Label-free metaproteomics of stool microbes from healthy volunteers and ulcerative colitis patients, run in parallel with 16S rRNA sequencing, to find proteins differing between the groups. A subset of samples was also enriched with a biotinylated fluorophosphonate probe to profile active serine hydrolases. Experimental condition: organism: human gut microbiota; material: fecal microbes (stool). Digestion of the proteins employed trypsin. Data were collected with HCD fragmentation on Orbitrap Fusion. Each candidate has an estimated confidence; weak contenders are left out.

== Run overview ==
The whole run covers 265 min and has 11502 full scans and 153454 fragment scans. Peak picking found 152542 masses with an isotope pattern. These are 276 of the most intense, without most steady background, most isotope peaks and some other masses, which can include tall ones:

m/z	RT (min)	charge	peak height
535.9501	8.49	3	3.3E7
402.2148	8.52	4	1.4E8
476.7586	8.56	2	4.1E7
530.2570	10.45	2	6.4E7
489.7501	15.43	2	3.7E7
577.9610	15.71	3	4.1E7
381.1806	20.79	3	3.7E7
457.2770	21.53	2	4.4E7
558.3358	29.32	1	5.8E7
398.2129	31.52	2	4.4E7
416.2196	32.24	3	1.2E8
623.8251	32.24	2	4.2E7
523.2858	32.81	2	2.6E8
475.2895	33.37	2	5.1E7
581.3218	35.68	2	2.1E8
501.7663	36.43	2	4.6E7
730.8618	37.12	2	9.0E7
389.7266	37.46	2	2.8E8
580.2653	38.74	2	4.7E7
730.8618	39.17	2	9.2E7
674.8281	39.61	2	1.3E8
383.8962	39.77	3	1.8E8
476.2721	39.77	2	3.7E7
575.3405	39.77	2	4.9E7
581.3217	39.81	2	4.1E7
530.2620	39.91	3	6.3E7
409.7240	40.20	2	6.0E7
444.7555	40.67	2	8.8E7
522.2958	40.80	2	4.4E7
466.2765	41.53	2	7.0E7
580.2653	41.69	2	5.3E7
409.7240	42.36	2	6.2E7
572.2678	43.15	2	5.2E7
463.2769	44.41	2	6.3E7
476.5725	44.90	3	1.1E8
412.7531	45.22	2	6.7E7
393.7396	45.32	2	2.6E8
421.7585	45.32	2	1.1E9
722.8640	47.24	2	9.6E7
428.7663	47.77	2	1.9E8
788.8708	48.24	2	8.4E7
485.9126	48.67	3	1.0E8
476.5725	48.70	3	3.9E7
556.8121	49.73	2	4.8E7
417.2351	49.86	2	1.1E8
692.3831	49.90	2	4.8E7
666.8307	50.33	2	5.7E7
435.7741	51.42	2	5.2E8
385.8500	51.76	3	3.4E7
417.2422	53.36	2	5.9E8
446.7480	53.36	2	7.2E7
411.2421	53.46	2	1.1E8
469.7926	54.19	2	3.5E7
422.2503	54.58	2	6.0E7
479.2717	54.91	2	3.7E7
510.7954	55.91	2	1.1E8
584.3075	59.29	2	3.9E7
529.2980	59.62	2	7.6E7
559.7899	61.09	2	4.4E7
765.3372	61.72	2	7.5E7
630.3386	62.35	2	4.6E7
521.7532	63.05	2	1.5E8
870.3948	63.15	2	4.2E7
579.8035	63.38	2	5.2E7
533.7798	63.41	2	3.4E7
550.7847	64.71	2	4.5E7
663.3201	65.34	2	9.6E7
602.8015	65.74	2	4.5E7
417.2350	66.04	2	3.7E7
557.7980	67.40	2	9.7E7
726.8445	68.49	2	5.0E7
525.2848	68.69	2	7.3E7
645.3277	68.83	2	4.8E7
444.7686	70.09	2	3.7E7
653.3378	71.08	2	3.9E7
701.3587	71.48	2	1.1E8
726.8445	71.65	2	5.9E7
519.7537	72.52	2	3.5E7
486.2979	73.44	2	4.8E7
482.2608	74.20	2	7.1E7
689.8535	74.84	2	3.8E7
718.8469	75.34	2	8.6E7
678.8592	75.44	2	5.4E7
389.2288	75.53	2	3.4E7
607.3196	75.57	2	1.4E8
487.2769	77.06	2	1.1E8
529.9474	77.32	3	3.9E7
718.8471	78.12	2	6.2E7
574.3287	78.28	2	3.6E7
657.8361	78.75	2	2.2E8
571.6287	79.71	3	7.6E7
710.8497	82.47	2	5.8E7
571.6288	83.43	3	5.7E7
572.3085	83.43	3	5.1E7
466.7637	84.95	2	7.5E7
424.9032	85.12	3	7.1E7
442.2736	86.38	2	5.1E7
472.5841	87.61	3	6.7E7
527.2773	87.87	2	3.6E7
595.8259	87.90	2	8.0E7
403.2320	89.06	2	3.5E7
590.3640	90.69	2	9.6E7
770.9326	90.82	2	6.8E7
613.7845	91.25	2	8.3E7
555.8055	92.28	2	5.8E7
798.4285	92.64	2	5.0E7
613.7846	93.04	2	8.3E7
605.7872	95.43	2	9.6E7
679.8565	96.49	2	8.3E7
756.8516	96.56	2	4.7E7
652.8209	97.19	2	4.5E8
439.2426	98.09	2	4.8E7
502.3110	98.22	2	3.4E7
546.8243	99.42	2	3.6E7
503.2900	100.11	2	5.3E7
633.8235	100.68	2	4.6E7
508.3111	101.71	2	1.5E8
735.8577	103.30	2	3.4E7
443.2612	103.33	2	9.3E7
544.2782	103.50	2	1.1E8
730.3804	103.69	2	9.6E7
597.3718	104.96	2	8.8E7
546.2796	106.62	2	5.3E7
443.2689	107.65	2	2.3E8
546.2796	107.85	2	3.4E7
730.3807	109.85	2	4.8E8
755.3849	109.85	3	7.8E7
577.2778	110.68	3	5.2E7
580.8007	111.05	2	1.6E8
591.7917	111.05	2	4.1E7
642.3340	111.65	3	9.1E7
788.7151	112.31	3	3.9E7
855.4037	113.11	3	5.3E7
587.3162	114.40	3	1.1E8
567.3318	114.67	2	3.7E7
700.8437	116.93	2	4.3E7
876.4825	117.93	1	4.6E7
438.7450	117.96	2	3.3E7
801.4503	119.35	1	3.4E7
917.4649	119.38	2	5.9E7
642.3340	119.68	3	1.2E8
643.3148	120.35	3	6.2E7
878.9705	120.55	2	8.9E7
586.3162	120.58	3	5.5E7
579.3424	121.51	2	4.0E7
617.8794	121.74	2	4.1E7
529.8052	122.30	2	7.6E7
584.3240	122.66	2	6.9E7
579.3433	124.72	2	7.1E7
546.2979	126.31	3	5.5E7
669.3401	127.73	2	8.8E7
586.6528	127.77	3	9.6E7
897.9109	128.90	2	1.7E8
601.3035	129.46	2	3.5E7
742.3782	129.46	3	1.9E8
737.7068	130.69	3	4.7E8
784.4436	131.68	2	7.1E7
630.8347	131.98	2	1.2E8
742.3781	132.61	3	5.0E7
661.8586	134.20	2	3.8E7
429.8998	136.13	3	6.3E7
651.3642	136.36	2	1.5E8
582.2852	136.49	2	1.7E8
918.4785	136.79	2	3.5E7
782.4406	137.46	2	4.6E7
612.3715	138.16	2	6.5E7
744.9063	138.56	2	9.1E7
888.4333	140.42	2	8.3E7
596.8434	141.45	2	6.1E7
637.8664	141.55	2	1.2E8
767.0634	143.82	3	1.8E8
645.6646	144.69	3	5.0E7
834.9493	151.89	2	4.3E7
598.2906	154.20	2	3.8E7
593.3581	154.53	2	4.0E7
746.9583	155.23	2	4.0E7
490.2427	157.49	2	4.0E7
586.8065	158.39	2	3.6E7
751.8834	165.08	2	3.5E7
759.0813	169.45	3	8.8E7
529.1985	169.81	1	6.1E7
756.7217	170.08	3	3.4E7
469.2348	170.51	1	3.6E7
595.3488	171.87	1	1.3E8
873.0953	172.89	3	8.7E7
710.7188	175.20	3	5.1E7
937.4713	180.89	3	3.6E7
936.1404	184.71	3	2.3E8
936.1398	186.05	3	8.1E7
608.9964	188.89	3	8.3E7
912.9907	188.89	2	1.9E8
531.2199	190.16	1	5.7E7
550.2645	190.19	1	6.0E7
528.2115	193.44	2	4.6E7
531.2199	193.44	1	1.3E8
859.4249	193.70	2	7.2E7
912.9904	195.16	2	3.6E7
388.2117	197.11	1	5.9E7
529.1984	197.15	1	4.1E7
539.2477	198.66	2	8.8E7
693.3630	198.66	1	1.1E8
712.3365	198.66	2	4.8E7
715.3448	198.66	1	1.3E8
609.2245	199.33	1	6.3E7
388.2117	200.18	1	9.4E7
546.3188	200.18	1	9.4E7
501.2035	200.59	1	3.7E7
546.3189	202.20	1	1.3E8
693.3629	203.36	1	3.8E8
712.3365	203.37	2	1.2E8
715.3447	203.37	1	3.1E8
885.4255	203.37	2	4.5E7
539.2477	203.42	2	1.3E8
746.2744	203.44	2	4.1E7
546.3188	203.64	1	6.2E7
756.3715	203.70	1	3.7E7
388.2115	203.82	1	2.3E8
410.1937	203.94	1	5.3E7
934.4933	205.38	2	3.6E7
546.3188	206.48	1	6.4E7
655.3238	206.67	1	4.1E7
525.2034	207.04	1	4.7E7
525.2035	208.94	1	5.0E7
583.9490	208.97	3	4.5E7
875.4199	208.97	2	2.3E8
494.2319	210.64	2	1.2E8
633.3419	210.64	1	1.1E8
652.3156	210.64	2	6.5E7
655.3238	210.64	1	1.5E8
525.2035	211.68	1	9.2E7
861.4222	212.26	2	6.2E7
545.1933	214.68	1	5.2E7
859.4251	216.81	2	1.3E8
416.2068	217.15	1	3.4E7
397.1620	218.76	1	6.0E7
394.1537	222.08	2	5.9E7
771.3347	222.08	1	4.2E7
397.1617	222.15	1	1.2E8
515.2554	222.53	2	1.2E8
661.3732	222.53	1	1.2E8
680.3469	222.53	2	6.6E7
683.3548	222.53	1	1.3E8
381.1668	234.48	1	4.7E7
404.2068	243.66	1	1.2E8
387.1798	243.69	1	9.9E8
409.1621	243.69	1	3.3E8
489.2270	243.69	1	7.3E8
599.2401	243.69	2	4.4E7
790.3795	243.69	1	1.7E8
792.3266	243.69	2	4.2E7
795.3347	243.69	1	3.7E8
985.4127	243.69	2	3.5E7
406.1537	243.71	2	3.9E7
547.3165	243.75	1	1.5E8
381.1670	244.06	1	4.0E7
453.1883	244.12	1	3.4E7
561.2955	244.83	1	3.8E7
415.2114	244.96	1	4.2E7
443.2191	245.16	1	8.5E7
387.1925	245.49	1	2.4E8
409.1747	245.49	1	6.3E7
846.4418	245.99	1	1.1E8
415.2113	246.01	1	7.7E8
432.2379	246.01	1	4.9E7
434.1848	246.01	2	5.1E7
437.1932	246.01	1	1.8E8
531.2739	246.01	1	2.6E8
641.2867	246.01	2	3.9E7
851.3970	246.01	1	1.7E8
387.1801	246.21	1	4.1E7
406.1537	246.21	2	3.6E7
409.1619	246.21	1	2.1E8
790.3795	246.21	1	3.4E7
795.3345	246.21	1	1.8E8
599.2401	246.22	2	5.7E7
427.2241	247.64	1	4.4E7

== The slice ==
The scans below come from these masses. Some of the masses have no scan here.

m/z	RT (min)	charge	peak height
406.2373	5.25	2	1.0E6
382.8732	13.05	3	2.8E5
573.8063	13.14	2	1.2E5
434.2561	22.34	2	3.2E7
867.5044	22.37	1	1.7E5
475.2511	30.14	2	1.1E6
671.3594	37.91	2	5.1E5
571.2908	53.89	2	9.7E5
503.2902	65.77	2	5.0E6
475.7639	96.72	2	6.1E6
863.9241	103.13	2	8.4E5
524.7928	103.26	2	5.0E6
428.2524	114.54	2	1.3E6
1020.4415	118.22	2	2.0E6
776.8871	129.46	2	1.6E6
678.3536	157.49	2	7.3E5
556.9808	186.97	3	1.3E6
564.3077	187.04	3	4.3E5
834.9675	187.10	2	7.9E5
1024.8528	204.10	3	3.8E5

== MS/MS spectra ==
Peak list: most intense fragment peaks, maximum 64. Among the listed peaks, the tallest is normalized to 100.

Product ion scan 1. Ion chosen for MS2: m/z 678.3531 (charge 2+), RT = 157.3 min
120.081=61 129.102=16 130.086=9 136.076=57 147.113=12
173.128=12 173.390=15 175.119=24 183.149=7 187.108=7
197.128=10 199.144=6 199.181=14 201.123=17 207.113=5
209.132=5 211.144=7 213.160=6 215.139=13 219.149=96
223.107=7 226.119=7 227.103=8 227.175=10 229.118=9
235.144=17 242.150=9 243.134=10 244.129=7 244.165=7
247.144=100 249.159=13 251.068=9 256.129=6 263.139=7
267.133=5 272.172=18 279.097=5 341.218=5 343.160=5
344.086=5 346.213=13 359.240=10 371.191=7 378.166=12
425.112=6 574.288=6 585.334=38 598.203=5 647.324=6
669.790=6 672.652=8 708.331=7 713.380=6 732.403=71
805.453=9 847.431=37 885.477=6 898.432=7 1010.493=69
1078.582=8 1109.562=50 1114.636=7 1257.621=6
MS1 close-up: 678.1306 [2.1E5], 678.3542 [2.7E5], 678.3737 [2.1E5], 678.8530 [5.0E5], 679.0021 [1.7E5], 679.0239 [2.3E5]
ID: VFVYDFPELAR (confidence 0.99)
Fragment matches: {"120.081": "imm F", "136.076": "imm Y", "175.119": "y1", "215.139": "internal EL-CO", "219.149": "a2", "227.103": "internal PE", "235.144": "internal VY-CO", "243.134": "internal EL", "247.144": "b2", "263.139": "internal VY", "279.097": "internal YD", "346.213": "b3", "359.240": "y3", "378.166": "internal VYD", "585.334": "y5", "732.403": "y6", "847.431": "y7", "1010.493": "y8", "1109.562": "y9"}

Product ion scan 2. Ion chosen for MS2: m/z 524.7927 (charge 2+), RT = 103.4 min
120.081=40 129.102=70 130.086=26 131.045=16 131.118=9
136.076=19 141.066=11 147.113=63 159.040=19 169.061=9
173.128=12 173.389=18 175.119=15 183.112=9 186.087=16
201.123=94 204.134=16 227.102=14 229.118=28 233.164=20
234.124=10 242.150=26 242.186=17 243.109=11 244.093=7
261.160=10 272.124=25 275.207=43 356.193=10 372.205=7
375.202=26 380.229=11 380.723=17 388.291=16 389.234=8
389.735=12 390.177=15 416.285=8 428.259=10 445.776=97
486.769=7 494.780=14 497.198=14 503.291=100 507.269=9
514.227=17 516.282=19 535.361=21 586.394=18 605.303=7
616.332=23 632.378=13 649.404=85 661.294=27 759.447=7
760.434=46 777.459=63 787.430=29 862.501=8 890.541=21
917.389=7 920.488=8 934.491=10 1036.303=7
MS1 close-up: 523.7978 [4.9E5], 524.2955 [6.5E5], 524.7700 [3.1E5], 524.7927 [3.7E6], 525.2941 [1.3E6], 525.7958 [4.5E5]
ID: [+43.0058]-DLQNFLKK (confidence 0.90)
Fragment matches: {"120.081": "imm F", "129.102": "y1-H2O", "130.086": "y1-NH3", "131.045": "a1", "147.113": "y1", "159.040": "b1", "233.164": "internal FL-CO", "242.150": "internal LQ", "242.186": "internal LK", "243.109": "internal QN", "261.160": "internal FL", "272.124": "b2", "275.207": "y2", "356.193": "internal LQN", "375.202": "internal NFL", "380.723": "y6-NH3 2+", "388.291": "y3", "389.234": "y6 2+", "390.177": "internal QNF", "445.776": "y7 2+", "497.198": "b4-NH3", "514.227": "b4", "516.282": "precursor-NH3 2+", "535.361": "y4", "632.378": "y5-NH3", "649.404": "y5", "661.294": "b5", "760.434": "y6-NH3", "777.459": "y6", "890.541": "y7"}

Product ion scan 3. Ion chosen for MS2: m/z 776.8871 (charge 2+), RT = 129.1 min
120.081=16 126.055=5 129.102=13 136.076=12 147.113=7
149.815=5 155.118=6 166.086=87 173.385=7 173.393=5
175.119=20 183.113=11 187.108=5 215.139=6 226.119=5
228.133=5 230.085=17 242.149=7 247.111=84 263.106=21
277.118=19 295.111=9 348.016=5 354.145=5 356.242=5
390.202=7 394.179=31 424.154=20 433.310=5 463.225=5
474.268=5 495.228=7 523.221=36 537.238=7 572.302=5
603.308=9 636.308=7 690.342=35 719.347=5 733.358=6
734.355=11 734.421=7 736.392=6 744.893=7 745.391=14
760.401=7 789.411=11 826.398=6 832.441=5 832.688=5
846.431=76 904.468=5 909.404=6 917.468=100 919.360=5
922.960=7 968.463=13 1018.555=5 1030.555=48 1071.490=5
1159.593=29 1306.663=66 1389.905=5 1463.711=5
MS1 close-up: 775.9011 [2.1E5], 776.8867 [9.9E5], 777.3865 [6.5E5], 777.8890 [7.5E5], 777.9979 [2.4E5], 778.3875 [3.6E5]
ID: VM[+15.9949]FEIAGVSEEVAR (confidence 0.99)
Fragment matches: {"120.081": "imm F", "175.119": "y1", "183.113": "b2-CH4SO", "187.108": "internal VS", "228.133": "internal AGV", "242.149": "internal IAG", "247.111": "b2", "277.118": "internal FE", "295.111": "internal M[+15.9949]F", "390.202": "internal FEI", "394.179": "b3", "424.154": "internal M[+15.9949]FE", "474.268": "y4", "495.228": "a4", "523.221": "b4", "537.238": "internal M[+15.9949]FEI", "603.308": "y5", "636.308": "b5", "690.342": "y6", "744.893": "precursor-CH4SO 2+", "789.411": "y7", "846.431": "y8", "917.468": "y9", "1030.555": "y10", "1159.593": "y11", "1306.663": "y12"}

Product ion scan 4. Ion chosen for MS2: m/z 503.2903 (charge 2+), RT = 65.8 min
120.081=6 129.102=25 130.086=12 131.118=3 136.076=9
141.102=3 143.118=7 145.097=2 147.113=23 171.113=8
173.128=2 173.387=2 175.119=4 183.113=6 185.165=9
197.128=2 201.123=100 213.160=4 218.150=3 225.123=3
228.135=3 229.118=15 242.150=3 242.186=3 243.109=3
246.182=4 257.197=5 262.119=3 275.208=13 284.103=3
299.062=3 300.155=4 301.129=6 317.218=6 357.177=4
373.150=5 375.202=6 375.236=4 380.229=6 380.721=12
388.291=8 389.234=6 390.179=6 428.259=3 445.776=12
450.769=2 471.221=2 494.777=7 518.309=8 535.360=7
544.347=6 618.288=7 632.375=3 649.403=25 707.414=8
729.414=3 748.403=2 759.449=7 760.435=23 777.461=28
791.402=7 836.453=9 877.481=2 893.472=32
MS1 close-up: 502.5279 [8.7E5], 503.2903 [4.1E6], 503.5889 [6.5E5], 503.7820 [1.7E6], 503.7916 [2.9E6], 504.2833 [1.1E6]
Relative to scan 2, this peptide measures about 43.00 Da lighter. The peaks in common include that scan's y1, y2, y3, y4, y5, y6, y6 2+ and y7 2+. Shifted by that mass: that scan's b2 to 229.118, b4 to 471.221, b5 to 618.288.
ID: DLQNFLKK (confidence 0.90); else DLQNFIKK (confidence 0.10)
Fragment matches for the leading candidate: {"120.081": "imm F", "129.102": "y1-H2O", "130.086": "y1-NH3", "147.113": "y1", "201.123": "a2", "229.118": "b2", "242.150": "internal LQ", "242.186": "internal LK", "243.109": "internal QN", "257.197": "y2-H2O", "262.119": "internal NF", "275.208": "y2", "357.177": "b3", "375.202": "internal NFL", "380.721": "y6-NH3 2+", "388.291": "y3", "389.234": "y6 2+", "390.179": "internal QNF", "445.776": "y7 2+", "471.221": "b4", "494.777": "precursor-NH3 2+", "535.360": "y4", "618.288": "b5", "632.375": "y5-NH3", "649.403": "y5", "760.435": "y6-NH3", "777.461": "y6"}

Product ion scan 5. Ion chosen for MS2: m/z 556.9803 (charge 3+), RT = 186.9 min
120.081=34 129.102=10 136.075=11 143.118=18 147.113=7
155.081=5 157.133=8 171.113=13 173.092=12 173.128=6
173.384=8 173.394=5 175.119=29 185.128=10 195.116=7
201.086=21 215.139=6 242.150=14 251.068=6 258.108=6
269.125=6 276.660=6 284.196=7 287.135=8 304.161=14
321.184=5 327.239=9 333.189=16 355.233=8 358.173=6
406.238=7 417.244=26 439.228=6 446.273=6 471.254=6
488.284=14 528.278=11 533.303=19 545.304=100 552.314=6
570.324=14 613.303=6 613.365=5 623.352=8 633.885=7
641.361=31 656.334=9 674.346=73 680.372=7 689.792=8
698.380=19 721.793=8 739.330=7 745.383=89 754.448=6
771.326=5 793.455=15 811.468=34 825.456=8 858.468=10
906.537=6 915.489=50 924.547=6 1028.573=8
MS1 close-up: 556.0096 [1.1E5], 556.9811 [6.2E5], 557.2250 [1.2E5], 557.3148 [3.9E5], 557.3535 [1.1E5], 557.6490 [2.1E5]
ID: IGIASQALGLAEGALER (confidence 0.99)
Fragment matches: {"143.118": "a2", "157.133": "internal IA-CO", "171.113": "b2", "173.092": "internal AE-CO", "175.119": "y1", "185.128": "internal IA", "201.086": "internal AE", "242.150": "internal GIA", "258.108": "internal AEG", "284.196": "b3", "287.135": "y2-NH3", "304.161": "y2", "327.239": "a4", "355.233": "b4", "358.173": "internal ASQA", "417.244": "y3", "471.254": "y4-NH3", "488.284": "y4", "528.278": "y5-NH3", "545.304": "y5", "552.314": "b6-H2O", "570.324": "b6", "613.365": "a7", "623.352": "b7-H2O", "641.361": "b7", "656.334": "y6-H2O", "674.346": "y6", "745.383": "y7", "754.448": "b8", "793.455": "b9-H2O", "811.468": "b9", "858.468": "y8", "906.537": "b10-H2O", "915.489": "y9", "924.547": "b10", "1028.573": "y10"}

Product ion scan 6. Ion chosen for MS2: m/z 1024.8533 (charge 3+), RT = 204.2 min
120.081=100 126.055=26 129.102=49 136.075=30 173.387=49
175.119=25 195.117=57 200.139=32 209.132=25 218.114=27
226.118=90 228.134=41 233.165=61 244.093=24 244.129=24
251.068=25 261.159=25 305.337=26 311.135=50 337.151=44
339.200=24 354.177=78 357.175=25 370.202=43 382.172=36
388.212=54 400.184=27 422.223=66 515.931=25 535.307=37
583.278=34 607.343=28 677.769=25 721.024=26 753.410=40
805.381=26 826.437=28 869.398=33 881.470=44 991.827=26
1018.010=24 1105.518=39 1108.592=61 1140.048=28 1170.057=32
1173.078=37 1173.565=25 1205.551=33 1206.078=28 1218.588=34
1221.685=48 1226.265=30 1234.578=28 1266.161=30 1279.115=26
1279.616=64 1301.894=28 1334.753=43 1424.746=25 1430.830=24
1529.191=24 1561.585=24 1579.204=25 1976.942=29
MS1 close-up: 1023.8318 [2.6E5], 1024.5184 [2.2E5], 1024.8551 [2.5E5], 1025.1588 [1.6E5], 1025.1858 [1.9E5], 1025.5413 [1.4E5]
ID: FIGSSSHFGQGIFENELLNIQFAISTSK picked at isotope +1 (confidence 0.80); else FIGSSSHFGQGIFEDELLNIQFAISTSK (confidence 0.10)
Fragment matches for the leading candidate: {"120.081": "imm F", "129.102": "y1-H2O", "233.165": "a2", "261.159": "b2", "357.175": "internal NEL", "422.223": "y4", "535.307": "y5", "753.410": "y7", "869.398": "b16 2+", "881.470": "y8", "1105.518": "b11", "1108.592": "y10", "1218.588": "b12", "1221.685": "y11", "1334.753": "y12"}

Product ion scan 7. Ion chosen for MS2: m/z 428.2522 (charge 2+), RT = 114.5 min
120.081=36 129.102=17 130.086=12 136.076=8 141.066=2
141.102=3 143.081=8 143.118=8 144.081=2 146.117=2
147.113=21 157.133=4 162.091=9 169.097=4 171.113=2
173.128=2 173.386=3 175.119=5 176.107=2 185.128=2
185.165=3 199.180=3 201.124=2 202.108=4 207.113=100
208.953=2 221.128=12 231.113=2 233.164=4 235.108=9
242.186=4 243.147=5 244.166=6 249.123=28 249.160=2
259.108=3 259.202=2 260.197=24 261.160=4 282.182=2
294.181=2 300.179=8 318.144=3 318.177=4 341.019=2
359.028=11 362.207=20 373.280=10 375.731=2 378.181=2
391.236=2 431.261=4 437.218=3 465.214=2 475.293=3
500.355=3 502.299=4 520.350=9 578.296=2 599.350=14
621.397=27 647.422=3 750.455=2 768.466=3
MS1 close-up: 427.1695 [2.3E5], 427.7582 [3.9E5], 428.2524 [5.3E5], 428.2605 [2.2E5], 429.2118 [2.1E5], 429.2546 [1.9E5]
ID: SFTFILK (confidence 0.95)
Fragment matches: {"120.081": "imm F", "129.102": "y1-H2O", "130.086": "y1-NH3", "147.113": "y1", "207.113": "a2", "221.128": "internal FT-CO", "231.113": "internal FT-H2O", "233.164": "internal FI-CO", "235.108": "b2", "242.186": "y2-H2O", "249.123": "internal FT", "260.197": "y2", "261.160": "internal FI", "318.144": "b3-H2O", "362.207": "internal TFI", "373.280": "y3", "375.731": "y6-H2O 2+", "465.214": "b4-H2O", "475.293": "internal TFIL", "520.350": "y4", "578.296": "b5-H2O", "621.397": "y5", "750.455": "y6-H2O", "768.466": "y6"}

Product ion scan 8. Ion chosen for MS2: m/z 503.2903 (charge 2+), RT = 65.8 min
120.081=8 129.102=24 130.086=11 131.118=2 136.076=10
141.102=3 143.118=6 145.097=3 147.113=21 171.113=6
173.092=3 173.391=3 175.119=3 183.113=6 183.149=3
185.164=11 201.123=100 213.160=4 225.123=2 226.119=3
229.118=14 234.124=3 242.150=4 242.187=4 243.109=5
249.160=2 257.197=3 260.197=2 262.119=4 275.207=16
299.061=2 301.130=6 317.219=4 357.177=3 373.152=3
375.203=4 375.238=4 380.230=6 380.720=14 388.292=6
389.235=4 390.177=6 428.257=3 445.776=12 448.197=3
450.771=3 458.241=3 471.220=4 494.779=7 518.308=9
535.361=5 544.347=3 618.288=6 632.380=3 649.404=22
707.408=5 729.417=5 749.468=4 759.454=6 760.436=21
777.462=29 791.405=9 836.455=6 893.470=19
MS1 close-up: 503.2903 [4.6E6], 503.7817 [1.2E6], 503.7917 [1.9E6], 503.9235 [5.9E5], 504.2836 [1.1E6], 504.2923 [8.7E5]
Same precursor as scan 4 and at about the same time. Shared peaks include scan 4's y1, y2, y3, y4, y5, y6, y6 2+ and y7 2+.
ID: DLQNFLKK (confidence 0.90); else DLQNFIKK (confidence 0.10)
Fragment matches for the leading candidate: {"120.081": "imm F", "129.102": "y1-H2O", "130.086": "y1-NH3", "147.113": "y1", "201.123": "a2", "229.118": "b2", "234.124": "internal NF-CO", "242.150": "internal LQ", "242.187": "internal LK", "243.109": "internal QN", "257.197": "y2-H2O", "262.119": "internal NF", "275.207": "y2", "357.177": "b3", "375.203": "internal NFL", "380.720": "y6-NH3 2+", "388.292": "y3", "389.235": "y6 2+", "390.177": "internal QNF", "445.776": "y7 2+", "471.220": "b4", "494.779": "precursor-NH3 2+", "535.361": "y4", "618.288": "b5", "632.380": "y5-NH3", "649.404": "y5", "760.436": "y6-NH3", "777.462": "y6"}

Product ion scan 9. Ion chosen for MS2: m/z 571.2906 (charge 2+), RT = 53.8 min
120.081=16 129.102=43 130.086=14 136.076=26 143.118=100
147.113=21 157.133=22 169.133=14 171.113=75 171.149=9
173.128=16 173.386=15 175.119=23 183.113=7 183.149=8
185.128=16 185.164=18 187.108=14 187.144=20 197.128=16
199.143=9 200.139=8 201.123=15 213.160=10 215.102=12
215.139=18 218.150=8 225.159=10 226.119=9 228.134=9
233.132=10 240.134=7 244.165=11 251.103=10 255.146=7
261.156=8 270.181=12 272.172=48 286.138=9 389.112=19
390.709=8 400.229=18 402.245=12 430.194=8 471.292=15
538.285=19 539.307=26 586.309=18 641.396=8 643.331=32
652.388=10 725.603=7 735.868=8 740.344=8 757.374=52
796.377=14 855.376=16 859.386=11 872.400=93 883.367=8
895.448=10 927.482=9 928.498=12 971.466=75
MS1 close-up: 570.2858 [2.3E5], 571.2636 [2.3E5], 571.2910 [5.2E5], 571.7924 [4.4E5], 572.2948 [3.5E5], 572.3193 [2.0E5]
ID: AVVDNGWQPR (confidence 0.99)
Fragment matches: {"143.118": "a2", "171.113": "b2", "171.149": "internal VV-CO", "175.119": "y1", "187.108": "internal VD-CO", "199.143": "internal VV", "215.102": "internal VD", "226.119": "internal QP", "255.146": "y2-NH3", "270.181": "b3", "272.172": "y2", "400.229": "y3", "586.309": "y4", "643.331": "y5", "740.344": "y6-NH3", "757.374": "y6", "855.376": "y7-NH3", "872.400": "y7", "971.466": "y8"}

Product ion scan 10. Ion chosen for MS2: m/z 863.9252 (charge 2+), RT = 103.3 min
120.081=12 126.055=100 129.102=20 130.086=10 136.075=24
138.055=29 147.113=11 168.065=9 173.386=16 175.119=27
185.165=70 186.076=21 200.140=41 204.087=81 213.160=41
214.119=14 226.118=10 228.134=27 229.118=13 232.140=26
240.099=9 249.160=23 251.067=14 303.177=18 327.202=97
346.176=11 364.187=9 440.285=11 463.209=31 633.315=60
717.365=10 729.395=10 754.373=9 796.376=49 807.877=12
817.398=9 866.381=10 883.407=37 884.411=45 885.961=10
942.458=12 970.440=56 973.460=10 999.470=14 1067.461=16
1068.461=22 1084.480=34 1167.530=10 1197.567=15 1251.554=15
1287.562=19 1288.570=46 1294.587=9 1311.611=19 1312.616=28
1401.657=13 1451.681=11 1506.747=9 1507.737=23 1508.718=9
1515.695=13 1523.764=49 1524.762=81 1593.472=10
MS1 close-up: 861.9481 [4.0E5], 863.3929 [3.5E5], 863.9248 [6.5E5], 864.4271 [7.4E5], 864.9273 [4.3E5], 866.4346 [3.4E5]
ID: LVNLN[+203.0794]SSYGLC[+57.0215]AGR (confidence 0.70); else LVN[+203.0794]LNSSYGLC[+57.0215]AGR (confidence 0.15)
Fragment matches for the leading candidate: {"136.075": "imm Y", "175.119": "y1", "185.165": "a2", "213.160": "b2", "232.140": "y2", "303.177": "y3", "327.202": "b3", "440.285": "b4", "463.209": "y4", "633.315": "y6", "796.376": "y7", "866.381": "y8-NH3", "883.407": "y8", "970.440": "y9", "1287.562": "y10"}

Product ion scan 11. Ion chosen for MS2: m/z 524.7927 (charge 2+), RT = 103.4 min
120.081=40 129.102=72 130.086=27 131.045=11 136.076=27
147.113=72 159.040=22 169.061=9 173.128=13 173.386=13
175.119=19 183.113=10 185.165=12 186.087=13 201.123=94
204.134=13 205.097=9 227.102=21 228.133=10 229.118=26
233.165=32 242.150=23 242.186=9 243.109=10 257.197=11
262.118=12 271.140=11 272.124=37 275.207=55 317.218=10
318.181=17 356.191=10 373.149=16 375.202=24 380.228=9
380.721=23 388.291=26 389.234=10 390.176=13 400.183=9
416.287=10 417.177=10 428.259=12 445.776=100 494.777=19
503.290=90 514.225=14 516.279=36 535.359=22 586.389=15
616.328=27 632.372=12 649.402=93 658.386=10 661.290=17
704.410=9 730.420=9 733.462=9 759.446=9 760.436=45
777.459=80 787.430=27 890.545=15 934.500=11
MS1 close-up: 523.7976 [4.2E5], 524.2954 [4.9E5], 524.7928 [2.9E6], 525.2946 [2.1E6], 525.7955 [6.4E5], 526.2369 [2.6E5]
The same precursor as scan 2 and at about the same time. Shared peaks include that scan's y2, y3, y4, y5, y6, y6 2+, y7 and y7 2+.
ID: [+43.0058]-DLQNFLKK (confidence 0.90)
Fragment matches: {"120.081": "imm F", "129.102": "y1-H2O", "130.086": "y1-NH3", "131.045": "a1", "147.113": "y1", "159.040": "b1", "242.150": "internal LQ", "242.186": "internal LK", "243.109": "internal QN", "257.197": "y2-H2O", "262.118": "internal NF", "272.124": "b2", "275.207": "y2", "356.191": "internal LQN", "375.202": "internal NFL", "380.721": "y6-NH3 2+", "388.291": "y3", "389.234": "y6 2+", "390.176": "internal QNF", "400.183": "b3", "445.776": "y7 2+", "514.225": "b4", "516.279": "precursor-NH3 2+", "535.359": "y4", "632.372": "y5-NH3", "649.402": "y5", "661.290": "b5", "760.436": "y6-NH3", "777.459": "y6", "890.545": "y7"}

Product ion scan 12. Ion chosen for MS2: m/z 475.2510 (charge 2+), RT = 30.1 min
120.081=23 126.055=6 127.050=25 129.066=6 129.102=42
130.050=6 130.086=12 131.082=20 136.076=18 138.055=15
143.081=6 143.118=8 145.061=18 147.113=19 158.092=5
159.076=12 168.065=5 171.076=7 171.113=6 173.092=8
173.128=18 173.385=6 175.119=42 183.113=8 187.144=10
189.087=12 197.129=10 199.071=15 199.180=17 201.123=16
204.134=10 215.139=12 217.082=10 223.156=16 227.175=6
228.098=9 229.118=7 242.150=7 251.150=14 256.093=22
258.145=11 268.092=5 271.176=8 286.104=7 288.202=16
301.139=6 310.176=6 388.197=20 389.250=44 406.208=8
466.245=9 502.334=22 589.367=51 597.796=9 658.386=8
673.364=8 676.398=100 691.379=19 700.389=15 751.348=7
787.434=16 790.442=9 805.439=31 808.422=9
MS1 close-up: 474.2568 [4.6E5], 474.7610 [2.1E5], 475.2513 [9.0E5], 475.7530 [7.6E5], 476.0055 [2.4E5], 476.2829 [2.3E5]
ID: GSESSLTLR (confidence 0.99)
Fragment matches: {"127.050": "b2-H2O", "145.061": "b2", "158.092": "y1-NH3", "173.128": "internal SL-CO", "175.119": "y1", "183.113": "internal SL-H2O", "187.144": "internal LT-CO", "189.087": "internal SE-CO", "197.129": "internal LT-H2O", "199.071": "internal SE-H2O", "201.123": "internal SL", "215.139": "internal LT", "217.082": "internal SE", "256.093": "b3-H2O", "271.176": "y2-NH3", "288.202": "y2", "389.250": "y3", "466.245": "precursor-H2O 2+", "502.334": "y4", "589.367": "y5", "658.386": "y6-H2O", "676.398": "y6", "787.434": "y7-H2O", "805.439": "y7"}

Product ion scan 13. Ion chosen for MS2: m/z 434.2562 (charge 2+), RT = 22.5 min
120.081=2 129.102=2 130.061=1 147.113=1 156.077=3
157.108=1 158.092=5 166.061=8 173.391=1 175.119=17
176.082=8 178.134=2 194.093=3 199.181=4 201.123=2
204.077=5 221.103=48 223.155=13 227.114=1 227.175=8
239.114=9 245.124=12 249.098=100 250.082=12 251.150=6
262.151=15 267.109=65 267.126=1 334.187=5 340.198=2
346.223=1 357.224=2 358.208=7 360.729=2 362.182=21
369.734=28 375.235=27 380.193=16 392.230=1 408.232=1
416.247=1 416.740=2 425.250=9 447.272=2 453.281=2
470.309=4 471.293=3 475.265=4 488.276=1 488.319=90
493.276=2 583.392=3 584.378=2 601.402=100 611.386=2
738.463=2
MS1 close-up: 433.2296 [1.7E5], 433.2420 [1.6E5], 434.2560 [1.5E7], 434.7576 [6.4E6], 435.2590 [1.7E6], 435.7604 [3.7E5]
ID: EHILLSR (confidence 0.90)
Fragment matches: {"157.108": "y1-H2O", "158.092": "y1-NH3", "175.119": "y1", "199.181": "internal IL-CO", "201.123": "internal LS", "223.155": "internal HI-CO", "227.175": "internal IL", "239.114": "a2", "245.124": "y2-NH3", "249.098": "b2-H2O", "251.150": "internal HI", "262.151": "y2", "267.109": "b2", "357.224": "y3-H2O", "358.208": "y3-NH3", "360.729": "y6-H2O 2+", "362.182": "b3-H2O", "369.734": "y6 2+", "375.235": "y3", "380.193": "b3", "425.250": "precursor-H2O 2+", "470.309": "y4-H2O", "471.293": "y4-NH3", "475.265": "b4-H2O", "488.319": "y4", "493.276": "b4", "583.392": "y5-H2O", "584.378": "y5-NH3", "601.402": "y5", "738.463": "y6"}

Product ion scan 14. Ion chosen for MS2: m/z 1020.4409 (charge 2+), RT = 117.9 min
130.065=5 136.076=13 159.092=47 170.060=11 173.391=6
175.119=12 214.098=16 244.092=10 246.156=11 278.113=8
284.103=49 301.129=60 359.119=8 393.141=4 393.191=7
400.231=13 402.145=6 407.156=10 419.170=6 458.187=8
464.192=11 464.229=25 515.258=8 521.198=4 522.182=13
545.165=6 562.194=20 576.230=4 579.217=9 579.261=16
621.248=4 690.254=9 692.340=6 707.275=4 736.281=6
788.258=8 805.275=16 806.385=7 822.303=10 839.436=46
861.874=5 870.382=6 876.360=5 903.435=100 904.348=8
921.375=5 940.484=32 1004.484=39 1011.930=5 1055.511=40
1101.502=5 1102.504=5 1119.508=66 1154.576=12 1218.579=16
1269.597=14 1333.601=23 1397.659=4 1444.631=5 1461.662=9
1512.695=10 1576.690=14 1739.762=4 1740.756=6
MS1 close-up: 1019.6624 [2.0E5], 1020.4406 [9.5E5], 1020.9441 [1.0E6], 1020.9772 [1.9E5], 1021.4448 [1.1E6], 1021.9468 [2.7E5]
ID: WNYDQDVDTPNLDAM[+15.9949]AR (confidence 0.99)
Fragment matches: {"136.076": "imm Y", "159.092": "imm W", "175.119": "y1", "244.092": "internal DQ", "246.156": "y2", "278.113": "internal NY", "284.103": "b2-NH3", "301.129": "b2", "359.119": "internal DQD", "393.141": "internal NYD", "393.191": "y3", "400.231": "y4-CH4SO", "407.156": "internal YDQ", "458.187": "internal DQDV", "464.192": "b3", "464.229": "y4", "515.258": "y5-CH4SO", "521.198": "internal NYDQ", "522.182": "internal YDQD", "562.194": "b4-NH3", "579.217": "b4", "579.261": "y5", "690.254": "b5-NH3", "692.340": "y6", "707.275": "b5", "805.275": "b6-NH3", "806.385": "y7", "822.303": "b6", "839.436": "y8-CH4SO", "861.874": "y15-NH3 2+", "870.382": "y15 2+", "903.435": "y8", "904.348": "b7-NH3", "921.375": "b7", "940.484": "y9-CH4SO", "1004.484": "y9", "1011.930": "precursor-NH3 2+", "1055.511": "y10-CH4SO", "1101.502": "y10-H2O", "1102.504": "y10-H2O isotope", "1119.508": "y10", "1154.576": "y11-CH4SO", "1218.579": "y11", "1333.601": "y12", "1397.659": "y13-CH4SO", "1444.631": "y13-NH3", "1461.662": "y13", "1512.695": "y14-CH4SO", "1576.690": "y14", "1739.762": "y15", "1740.756": "y15 isotope"}

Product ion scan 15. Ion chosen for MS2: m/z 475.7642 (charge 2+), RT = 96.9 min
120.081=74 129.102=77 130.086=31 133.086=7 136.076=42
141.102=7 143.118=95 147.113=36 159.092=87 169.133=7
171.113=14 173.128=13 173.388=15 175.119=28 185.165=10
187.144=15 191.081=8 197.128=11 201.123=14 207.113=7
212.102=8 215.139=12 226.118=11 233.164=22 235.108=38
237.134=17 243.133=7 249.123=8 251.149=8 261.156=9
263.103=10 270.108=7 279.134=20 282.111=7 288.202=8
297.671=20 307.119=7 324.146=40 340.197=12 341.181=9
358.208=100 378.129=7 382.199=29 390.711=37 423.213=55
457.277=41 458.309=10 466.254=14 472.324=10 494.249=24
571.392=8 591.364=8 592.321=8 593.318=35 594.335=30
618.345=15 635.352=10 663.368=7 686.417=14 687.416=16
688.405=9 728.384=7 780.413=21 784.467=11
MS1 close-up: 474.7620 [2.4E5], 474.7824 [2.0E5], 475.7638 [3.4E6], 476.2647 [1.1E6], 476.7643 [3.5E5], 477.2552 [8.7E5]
ID: GIWHVPNK (confidence 0.99)
Fragment matches: {"129.102": "y1-H2O", "130.086": "y1-NH3", "143.118": "a2", "147.113": "y1", "159.092": "imm W", "169.133": "internal VP-CO", "171.113": "b2", "197.128": "internal VP", "212.102": "internal PN", "237.134": "internal HV", "261.156": "y2", "297.671": "y5 2+", "324.146": "internal WH", "340.197": "y3-H2O", "341.181": "y3-NH3", "358.208": "y3", "382.199": "y6-NH3 2+", "390.711": "y6 2+", "423.213": "internal WHV", "457.277": "y4", "466.254": "a4", "494.249": "b4", "593.318": "b5", "594.335": "y5", "780.413": "y6"}

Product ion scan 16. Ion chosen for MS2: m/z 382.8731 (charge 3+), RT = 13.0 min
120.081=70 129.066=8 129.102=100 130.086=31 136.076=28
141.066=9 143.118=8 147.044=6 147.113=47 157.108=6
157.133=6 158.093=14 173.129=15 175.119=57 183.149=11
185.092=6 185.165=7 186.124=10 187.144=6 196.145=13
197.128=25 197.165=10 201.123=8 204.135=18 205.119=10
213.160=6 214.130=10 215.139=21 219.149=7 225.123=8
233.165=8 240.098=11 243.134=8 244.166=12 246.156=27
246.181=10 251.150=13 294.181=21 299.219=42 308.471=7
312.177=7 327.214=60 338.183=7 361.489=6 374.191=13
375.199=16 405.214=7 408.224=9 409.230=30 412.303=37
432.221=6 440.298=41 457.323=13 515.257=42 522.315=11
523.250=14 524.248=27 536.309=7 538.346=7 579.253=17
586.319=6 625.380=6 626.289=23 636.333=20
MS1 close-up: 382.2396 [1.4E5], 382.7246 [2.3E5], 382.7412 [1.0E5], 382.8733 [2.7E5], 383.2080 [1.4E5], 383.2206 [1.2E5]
ID: RGLIQGM[+15.9949]EAR (confidence 0.99)
Fragment matches: {"157.108": "y1-H2O", "158.093": "y1-NH3", "175.119": "y1", "214.130": "b2", "246.156": "y2", "299.219": "a3", "327.214": "b3", "375.199": "y3", "412.303": "a4", "440.298": "b4", "515.257": "y5-CH4SO", "579.253": "y5", "625.380": "b6"}

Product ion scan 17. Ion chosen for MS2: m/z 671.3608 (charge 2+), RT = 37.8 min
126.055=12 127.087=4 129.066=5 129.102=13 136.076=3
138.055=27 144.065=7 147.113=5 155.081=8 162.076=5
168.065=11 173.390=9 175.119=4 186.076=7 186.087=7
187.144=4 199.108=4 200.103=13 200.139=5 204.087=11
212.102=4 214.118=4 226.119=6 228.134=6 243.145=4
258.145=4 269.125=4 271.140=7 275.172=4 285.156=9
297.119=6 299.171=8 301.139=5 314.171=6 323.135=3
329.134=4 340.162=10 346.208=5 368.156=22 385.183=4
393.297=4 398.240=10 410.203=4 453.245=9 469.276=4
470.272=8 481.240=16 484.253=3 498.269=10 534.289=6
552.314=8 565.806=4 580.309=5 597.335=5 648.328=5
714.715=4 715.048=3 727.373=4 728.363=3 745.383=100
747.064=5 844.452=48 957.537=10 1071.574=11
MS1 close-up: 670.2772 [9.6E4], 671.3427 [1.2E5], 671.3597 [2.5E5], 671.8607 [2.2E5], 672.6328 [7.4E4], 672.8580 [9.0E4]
ID: AGAANIVPNSTGAAK (confidence 0.99)
Fragment matches: {"129.066": "b2", "129.102": "y1-H2O", "147.113": "y1", "186.087": "internal AN", "200.103": "b3", "200.139": "y2-H2O", "212.102": "internal PN", "228.134": "internal NI", "243.145": "a4", "271.140": "b4", "299.171": "internal ANI", "346.208": "y4", "368.156": "b5-NH3", "385.183": "b5", "398.240": "internal ANIV", "470.272": "a6", "481.240": "b6-NH3", "498.269": "b6", "534.289": "y6", "580.309": "b7-NH3", "597.335": "b7", "648.328": "y7", "727.373": "y8-H2O", "728.363": "y8-NH3", "745.383": "y8", "844.452": "y9", "957.537": "y10", "1071.574": "y11"}

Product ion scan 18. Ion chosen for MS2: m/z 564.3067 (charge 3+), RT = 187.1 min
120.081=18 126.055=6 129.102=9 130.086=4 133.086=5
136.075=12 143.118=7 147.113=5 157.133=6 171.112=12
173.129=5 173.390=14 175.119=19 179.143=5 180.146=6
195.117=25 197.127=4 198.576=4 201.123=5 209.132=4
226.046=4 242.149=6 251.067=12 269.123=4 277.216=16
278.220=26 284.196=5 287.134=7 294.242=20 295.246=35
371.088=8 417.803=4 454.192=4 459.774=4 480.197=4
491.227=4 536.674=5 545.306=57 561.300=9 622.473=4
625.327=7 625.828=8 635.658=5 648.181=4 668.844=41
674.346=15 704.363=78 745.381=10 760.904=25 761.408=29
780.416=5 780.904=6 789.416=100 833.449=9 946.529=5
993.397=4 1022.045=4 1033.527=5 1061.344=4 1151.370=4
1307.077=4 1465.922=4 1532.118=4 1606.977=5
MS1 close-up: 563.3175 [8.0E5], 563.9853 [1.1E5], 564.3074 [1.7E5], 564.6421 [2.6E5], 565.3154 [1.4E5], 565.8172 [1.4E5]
ID: unidentified

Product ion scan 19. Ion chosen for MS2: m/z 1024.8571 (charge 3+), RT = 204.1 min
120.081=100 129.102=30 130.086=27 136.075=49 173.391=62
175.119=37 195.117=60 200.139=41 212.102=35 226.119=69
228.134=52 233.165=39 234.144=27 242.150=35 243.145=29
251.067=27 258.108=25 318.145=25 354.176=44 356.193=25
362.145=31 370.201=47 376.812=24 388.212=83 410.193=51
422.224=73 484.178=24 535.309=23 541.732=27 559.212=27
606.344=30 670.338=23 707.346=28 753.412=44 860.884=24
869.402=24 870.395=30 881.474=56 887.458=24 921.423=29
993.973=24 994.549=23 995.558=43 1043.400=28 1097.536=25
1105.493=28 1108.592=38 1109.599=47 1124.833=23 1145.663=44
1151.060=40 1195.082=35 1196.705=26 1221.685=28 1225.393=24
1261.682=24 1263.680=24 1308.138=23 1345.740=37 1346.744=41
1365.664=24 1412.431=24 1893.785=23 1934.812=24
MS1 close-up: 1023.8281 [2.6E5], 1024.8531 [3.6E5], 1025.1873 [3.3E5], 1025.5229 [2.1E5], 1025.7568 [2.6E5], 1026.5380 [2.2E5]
ID: FIGSSSHFGQGIFENELLNIQFAISTSK picked at isotope +1 (confidence 0.85); else FIGSSSHFGQGIFEDELLNIQFAISTSK (confidence 0.05)
Fragment matches for the leading candidate: {"120.081": "imm F", "129.102": "y1-H2O", "130.086": "y1-NH3", "233.165": "a2", "234.144": "y2", "243.145": "b2-H2O", "356.193": "internal NIQ", "422.224": "y4", "535.309": "y5", "606.344": "y6", "753.412": "y7", "860.884": "b16-NH3 2+", "869.402": "b16 2+", "881.474": "y8", "994.549": "y9", "995.558": "y9 isotope", "1105.493": "b11", "1108.592": "y10", "1109.599": "y10 isotope", "1151.060": "b21-H2O 2+", "1221.685": "y11", "1365.664": "b13"}

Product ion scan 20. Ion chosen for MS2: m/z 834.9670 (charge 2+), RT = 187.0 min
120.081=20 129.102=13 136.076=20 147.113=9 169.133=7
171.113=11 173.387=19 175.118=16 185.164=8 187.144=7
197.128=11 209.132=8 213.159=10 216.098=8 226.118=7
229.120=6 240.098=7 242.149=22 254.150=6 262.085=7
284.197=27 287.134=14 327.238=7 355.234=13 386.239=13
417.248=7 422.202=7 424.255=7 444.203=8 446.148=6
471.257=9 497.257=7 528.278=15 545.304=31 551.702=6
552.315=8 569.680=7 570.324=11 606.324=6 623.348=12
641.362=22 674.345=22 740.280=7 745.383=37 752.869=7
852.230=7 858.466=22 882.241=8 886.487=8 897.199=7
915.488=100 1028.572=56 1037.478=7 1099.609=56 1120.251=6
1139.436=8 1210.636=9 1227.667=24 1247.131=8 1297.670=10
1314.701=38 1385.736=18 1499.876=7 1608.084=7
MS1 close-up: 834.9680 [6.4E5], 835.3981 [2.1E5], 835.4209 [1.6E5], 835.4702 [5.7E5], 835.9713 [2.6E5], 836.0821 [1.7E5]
The same neutral mass as scan 5, at another charge and at about the same time. Shared peaks include that scan's y1, y3, y5, y6, y7, y8, y9 and y10.
ID: IGIASQALGLAEGALER (confidence 0.99)
Fragment matches: {"171.113": "b2", "175.118": "y1", "216.098": "internal SQ", "242.149": "internal GIA", "284.197": "b3", "287.134": "y2-NH3", "327.238": "a4", "355.234": "b4", "417.248": "y3", "424.255": "b5-H2O", "471.257": "y4-NH3", "528.278": "y5-NH3", "545.304": "y5", "552.315": "b6-H2O", "570.324": "b6", "623.348": "b7-H2O", "641.362": "b7", "674.345": "y6", "745.383": "y7", "858.466": "y8", "915.488": "y9", "1028.572": "y10", "1099.609": "y11", "1210.636": "y12-NH3", "1227.667": "y12", "1297.670": "y13-NH3", "1314.701": "y13", "1385.736": "y14"}

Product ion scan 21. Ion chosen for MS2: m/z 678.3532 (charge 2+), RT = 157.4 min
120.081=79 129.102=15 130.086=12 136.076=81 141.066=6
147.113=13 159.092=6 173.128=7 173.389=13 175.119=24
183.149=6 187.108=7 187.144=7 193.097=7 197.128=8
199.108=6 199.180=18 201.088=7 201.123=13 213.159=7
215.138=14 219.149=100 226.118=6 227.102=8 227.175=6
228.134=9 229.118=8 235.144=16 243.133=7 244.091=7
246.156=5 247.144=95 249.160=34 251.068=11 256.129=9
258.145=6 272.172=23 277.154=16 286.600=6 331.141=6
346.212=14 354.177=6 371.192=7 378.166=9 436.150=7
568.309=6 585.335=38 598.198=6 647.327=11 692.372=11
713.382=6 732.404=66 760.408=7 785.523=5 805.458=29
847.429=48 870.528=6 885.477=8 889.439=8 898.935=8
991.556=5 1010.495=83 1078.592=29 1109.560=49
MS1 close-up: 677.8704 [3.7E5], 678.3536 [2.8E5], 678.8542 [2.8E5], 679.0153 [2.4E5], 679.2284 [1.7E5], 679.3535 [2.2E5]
Same precursor as scan 1 and at about the same time. Recurring here: scan 1's b2, b3, y1, y5, y6, y7, y8 and y9.
ID: VFVYDFPELAR (confidence 0.99)
Fragment matches: {"120.081": "imm F", "136.076": "imm Y", "175.119": "y1", "199.108": "internal PE-CO", "215.138": "internal EL-CO", "219.149": "a2", "227.102": "internal PE", "243.133": "internal EL", "246.156": "y2", "247.144": "b2", "346.212": "b3", "378.166": "internal VYD", "568.309": "y5-NH3", "585.335": "y5", "732.404": "y6", "847.429": "y7", "1010.495": "y8", "1109.560": "y9"}

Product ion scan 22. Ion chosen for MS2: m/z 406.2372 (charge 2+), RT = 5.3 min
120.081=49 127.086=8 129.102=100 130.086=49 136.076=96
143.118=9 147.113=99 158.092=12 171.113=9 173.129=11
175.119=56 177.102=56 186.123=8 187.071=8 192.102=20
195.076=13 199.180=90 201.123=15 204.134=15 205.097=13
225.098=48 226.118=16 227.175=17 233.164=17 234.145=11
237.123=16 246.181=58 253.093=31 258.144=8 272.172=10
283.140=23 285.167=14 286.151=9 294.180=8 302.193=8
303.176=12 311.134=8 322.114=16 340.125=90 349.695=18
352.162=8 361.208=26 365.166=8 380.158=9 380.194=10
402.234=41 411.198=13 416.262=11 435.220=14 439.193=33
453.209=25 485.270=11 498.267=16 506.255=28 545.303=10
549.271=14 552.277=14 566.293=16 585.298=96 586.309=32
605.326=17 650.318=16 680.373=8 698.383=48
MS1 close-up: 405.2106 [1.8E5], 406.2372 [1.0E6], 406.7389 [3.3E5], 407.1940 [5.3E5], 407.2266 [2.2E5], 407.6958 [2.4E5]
ID: LLSHDVK (confidence 0.99)
Fragment matches: {"129.102": "y1-H2O", "130.086": "y1-NH3", "147.113": "y1", "199.180": "a2", "227.175": "b2", "246.181": "y2", "322.114": "internal SHD-H2O", "340.125": "internal SHD", "349.695": "y6 2+", "352.162": "internal HDV", "361.208": "y3", "439.193": "internal SHDV", "453.209": "internal LSHD", "498.267": "y4", "566.293": "b5", "585.298": "y5", "680.373": "y6-H2O", "698.383": "y6"}

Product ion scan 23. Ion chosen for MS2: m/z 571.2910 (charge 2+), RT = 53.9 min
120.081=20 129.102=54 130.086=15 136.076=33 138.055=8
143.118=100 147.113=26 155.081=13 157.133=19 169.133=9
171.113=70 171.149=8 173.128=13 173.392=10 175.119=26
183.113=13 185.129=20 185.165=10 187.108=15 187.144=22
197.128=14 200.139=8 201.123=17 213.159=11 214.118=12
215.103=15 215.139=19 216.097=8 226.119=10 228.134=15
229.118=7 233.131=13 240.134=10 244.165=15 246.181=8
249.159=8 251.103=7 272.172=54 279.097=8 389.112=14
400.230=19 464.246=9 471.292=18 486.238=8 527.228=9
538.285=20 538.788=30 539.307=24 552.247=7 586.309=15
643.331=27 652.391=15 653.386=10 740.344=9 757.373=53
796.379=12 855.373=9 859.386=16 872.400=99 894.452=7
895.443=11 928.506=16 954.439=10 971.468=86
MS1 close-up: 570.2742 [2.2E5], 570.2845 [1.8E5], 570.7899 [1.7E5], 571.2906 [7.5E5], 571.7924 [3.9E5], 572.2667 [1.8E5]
The same precursor as scan 9 and at about the same time. The peaks in common include that scan's y1, y2, y3, y4, y5, y6, y7 and y8.
ID: AVVDNGWQPR (confidence 0.99)
Fragment matches: {"143.118": "a2", "171.113": "b2", "175.119": "y1", "187.108": "internal VD-CO", "215.103": "internal VD", "226.119": "internal QP", "272.172": "y2", "400.230": "y3", "486.238": "y8 2+", "586.309": "y4", "643.331": "y5", "740.344": "y6-NH3", "757.373": "y6", "855.373": "y7-NH3", "872.400": "y7", "954.439": "y8-NH3", "971.468": "y8"}

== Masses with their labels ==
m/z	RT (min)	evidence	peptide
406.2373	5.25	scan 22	LLSHDVK
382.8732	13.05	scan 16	RGLIQGM[+15.9949]EAR
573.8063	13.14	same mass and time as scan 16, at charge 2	RGLIQGM[+15.9949]EAR
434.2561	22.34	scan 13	EHILLSR
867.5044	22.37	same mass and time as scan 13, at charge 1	EHILLSR
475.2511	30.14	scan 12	GSESSLTLR
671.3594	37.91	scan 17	AGAANIVPNSTGAAK
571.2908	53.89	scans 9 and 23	AVVDNGWQPR
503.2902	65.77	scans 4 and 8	DLQNFLKK
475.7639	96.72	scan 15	GIWHVPNK
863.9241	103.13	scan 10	LVNLN[+203.0794]SSYGLC[+57.0215]AGR (site uncertain)
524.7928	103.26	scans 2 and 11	[+43.0058]-DLQNFLKK
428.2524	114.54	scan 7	SFTFILK
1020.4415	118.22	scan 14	WNYDQDVDTPNLDAM[+15.9949]AR
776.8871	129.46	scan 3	VM[+15.9949]FEIAGVSEEVAR
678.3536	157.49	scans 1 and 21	VFVYDFPELAR
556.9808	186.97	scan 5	IGIASQALGLAEGALER
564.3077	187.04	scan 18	not assigned
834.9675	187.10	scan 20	IGIASQALGLAEGALER
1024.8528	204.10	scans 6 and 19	FIGSSSHFGQGIFENELLNIQFAISTSK picked at isotope +1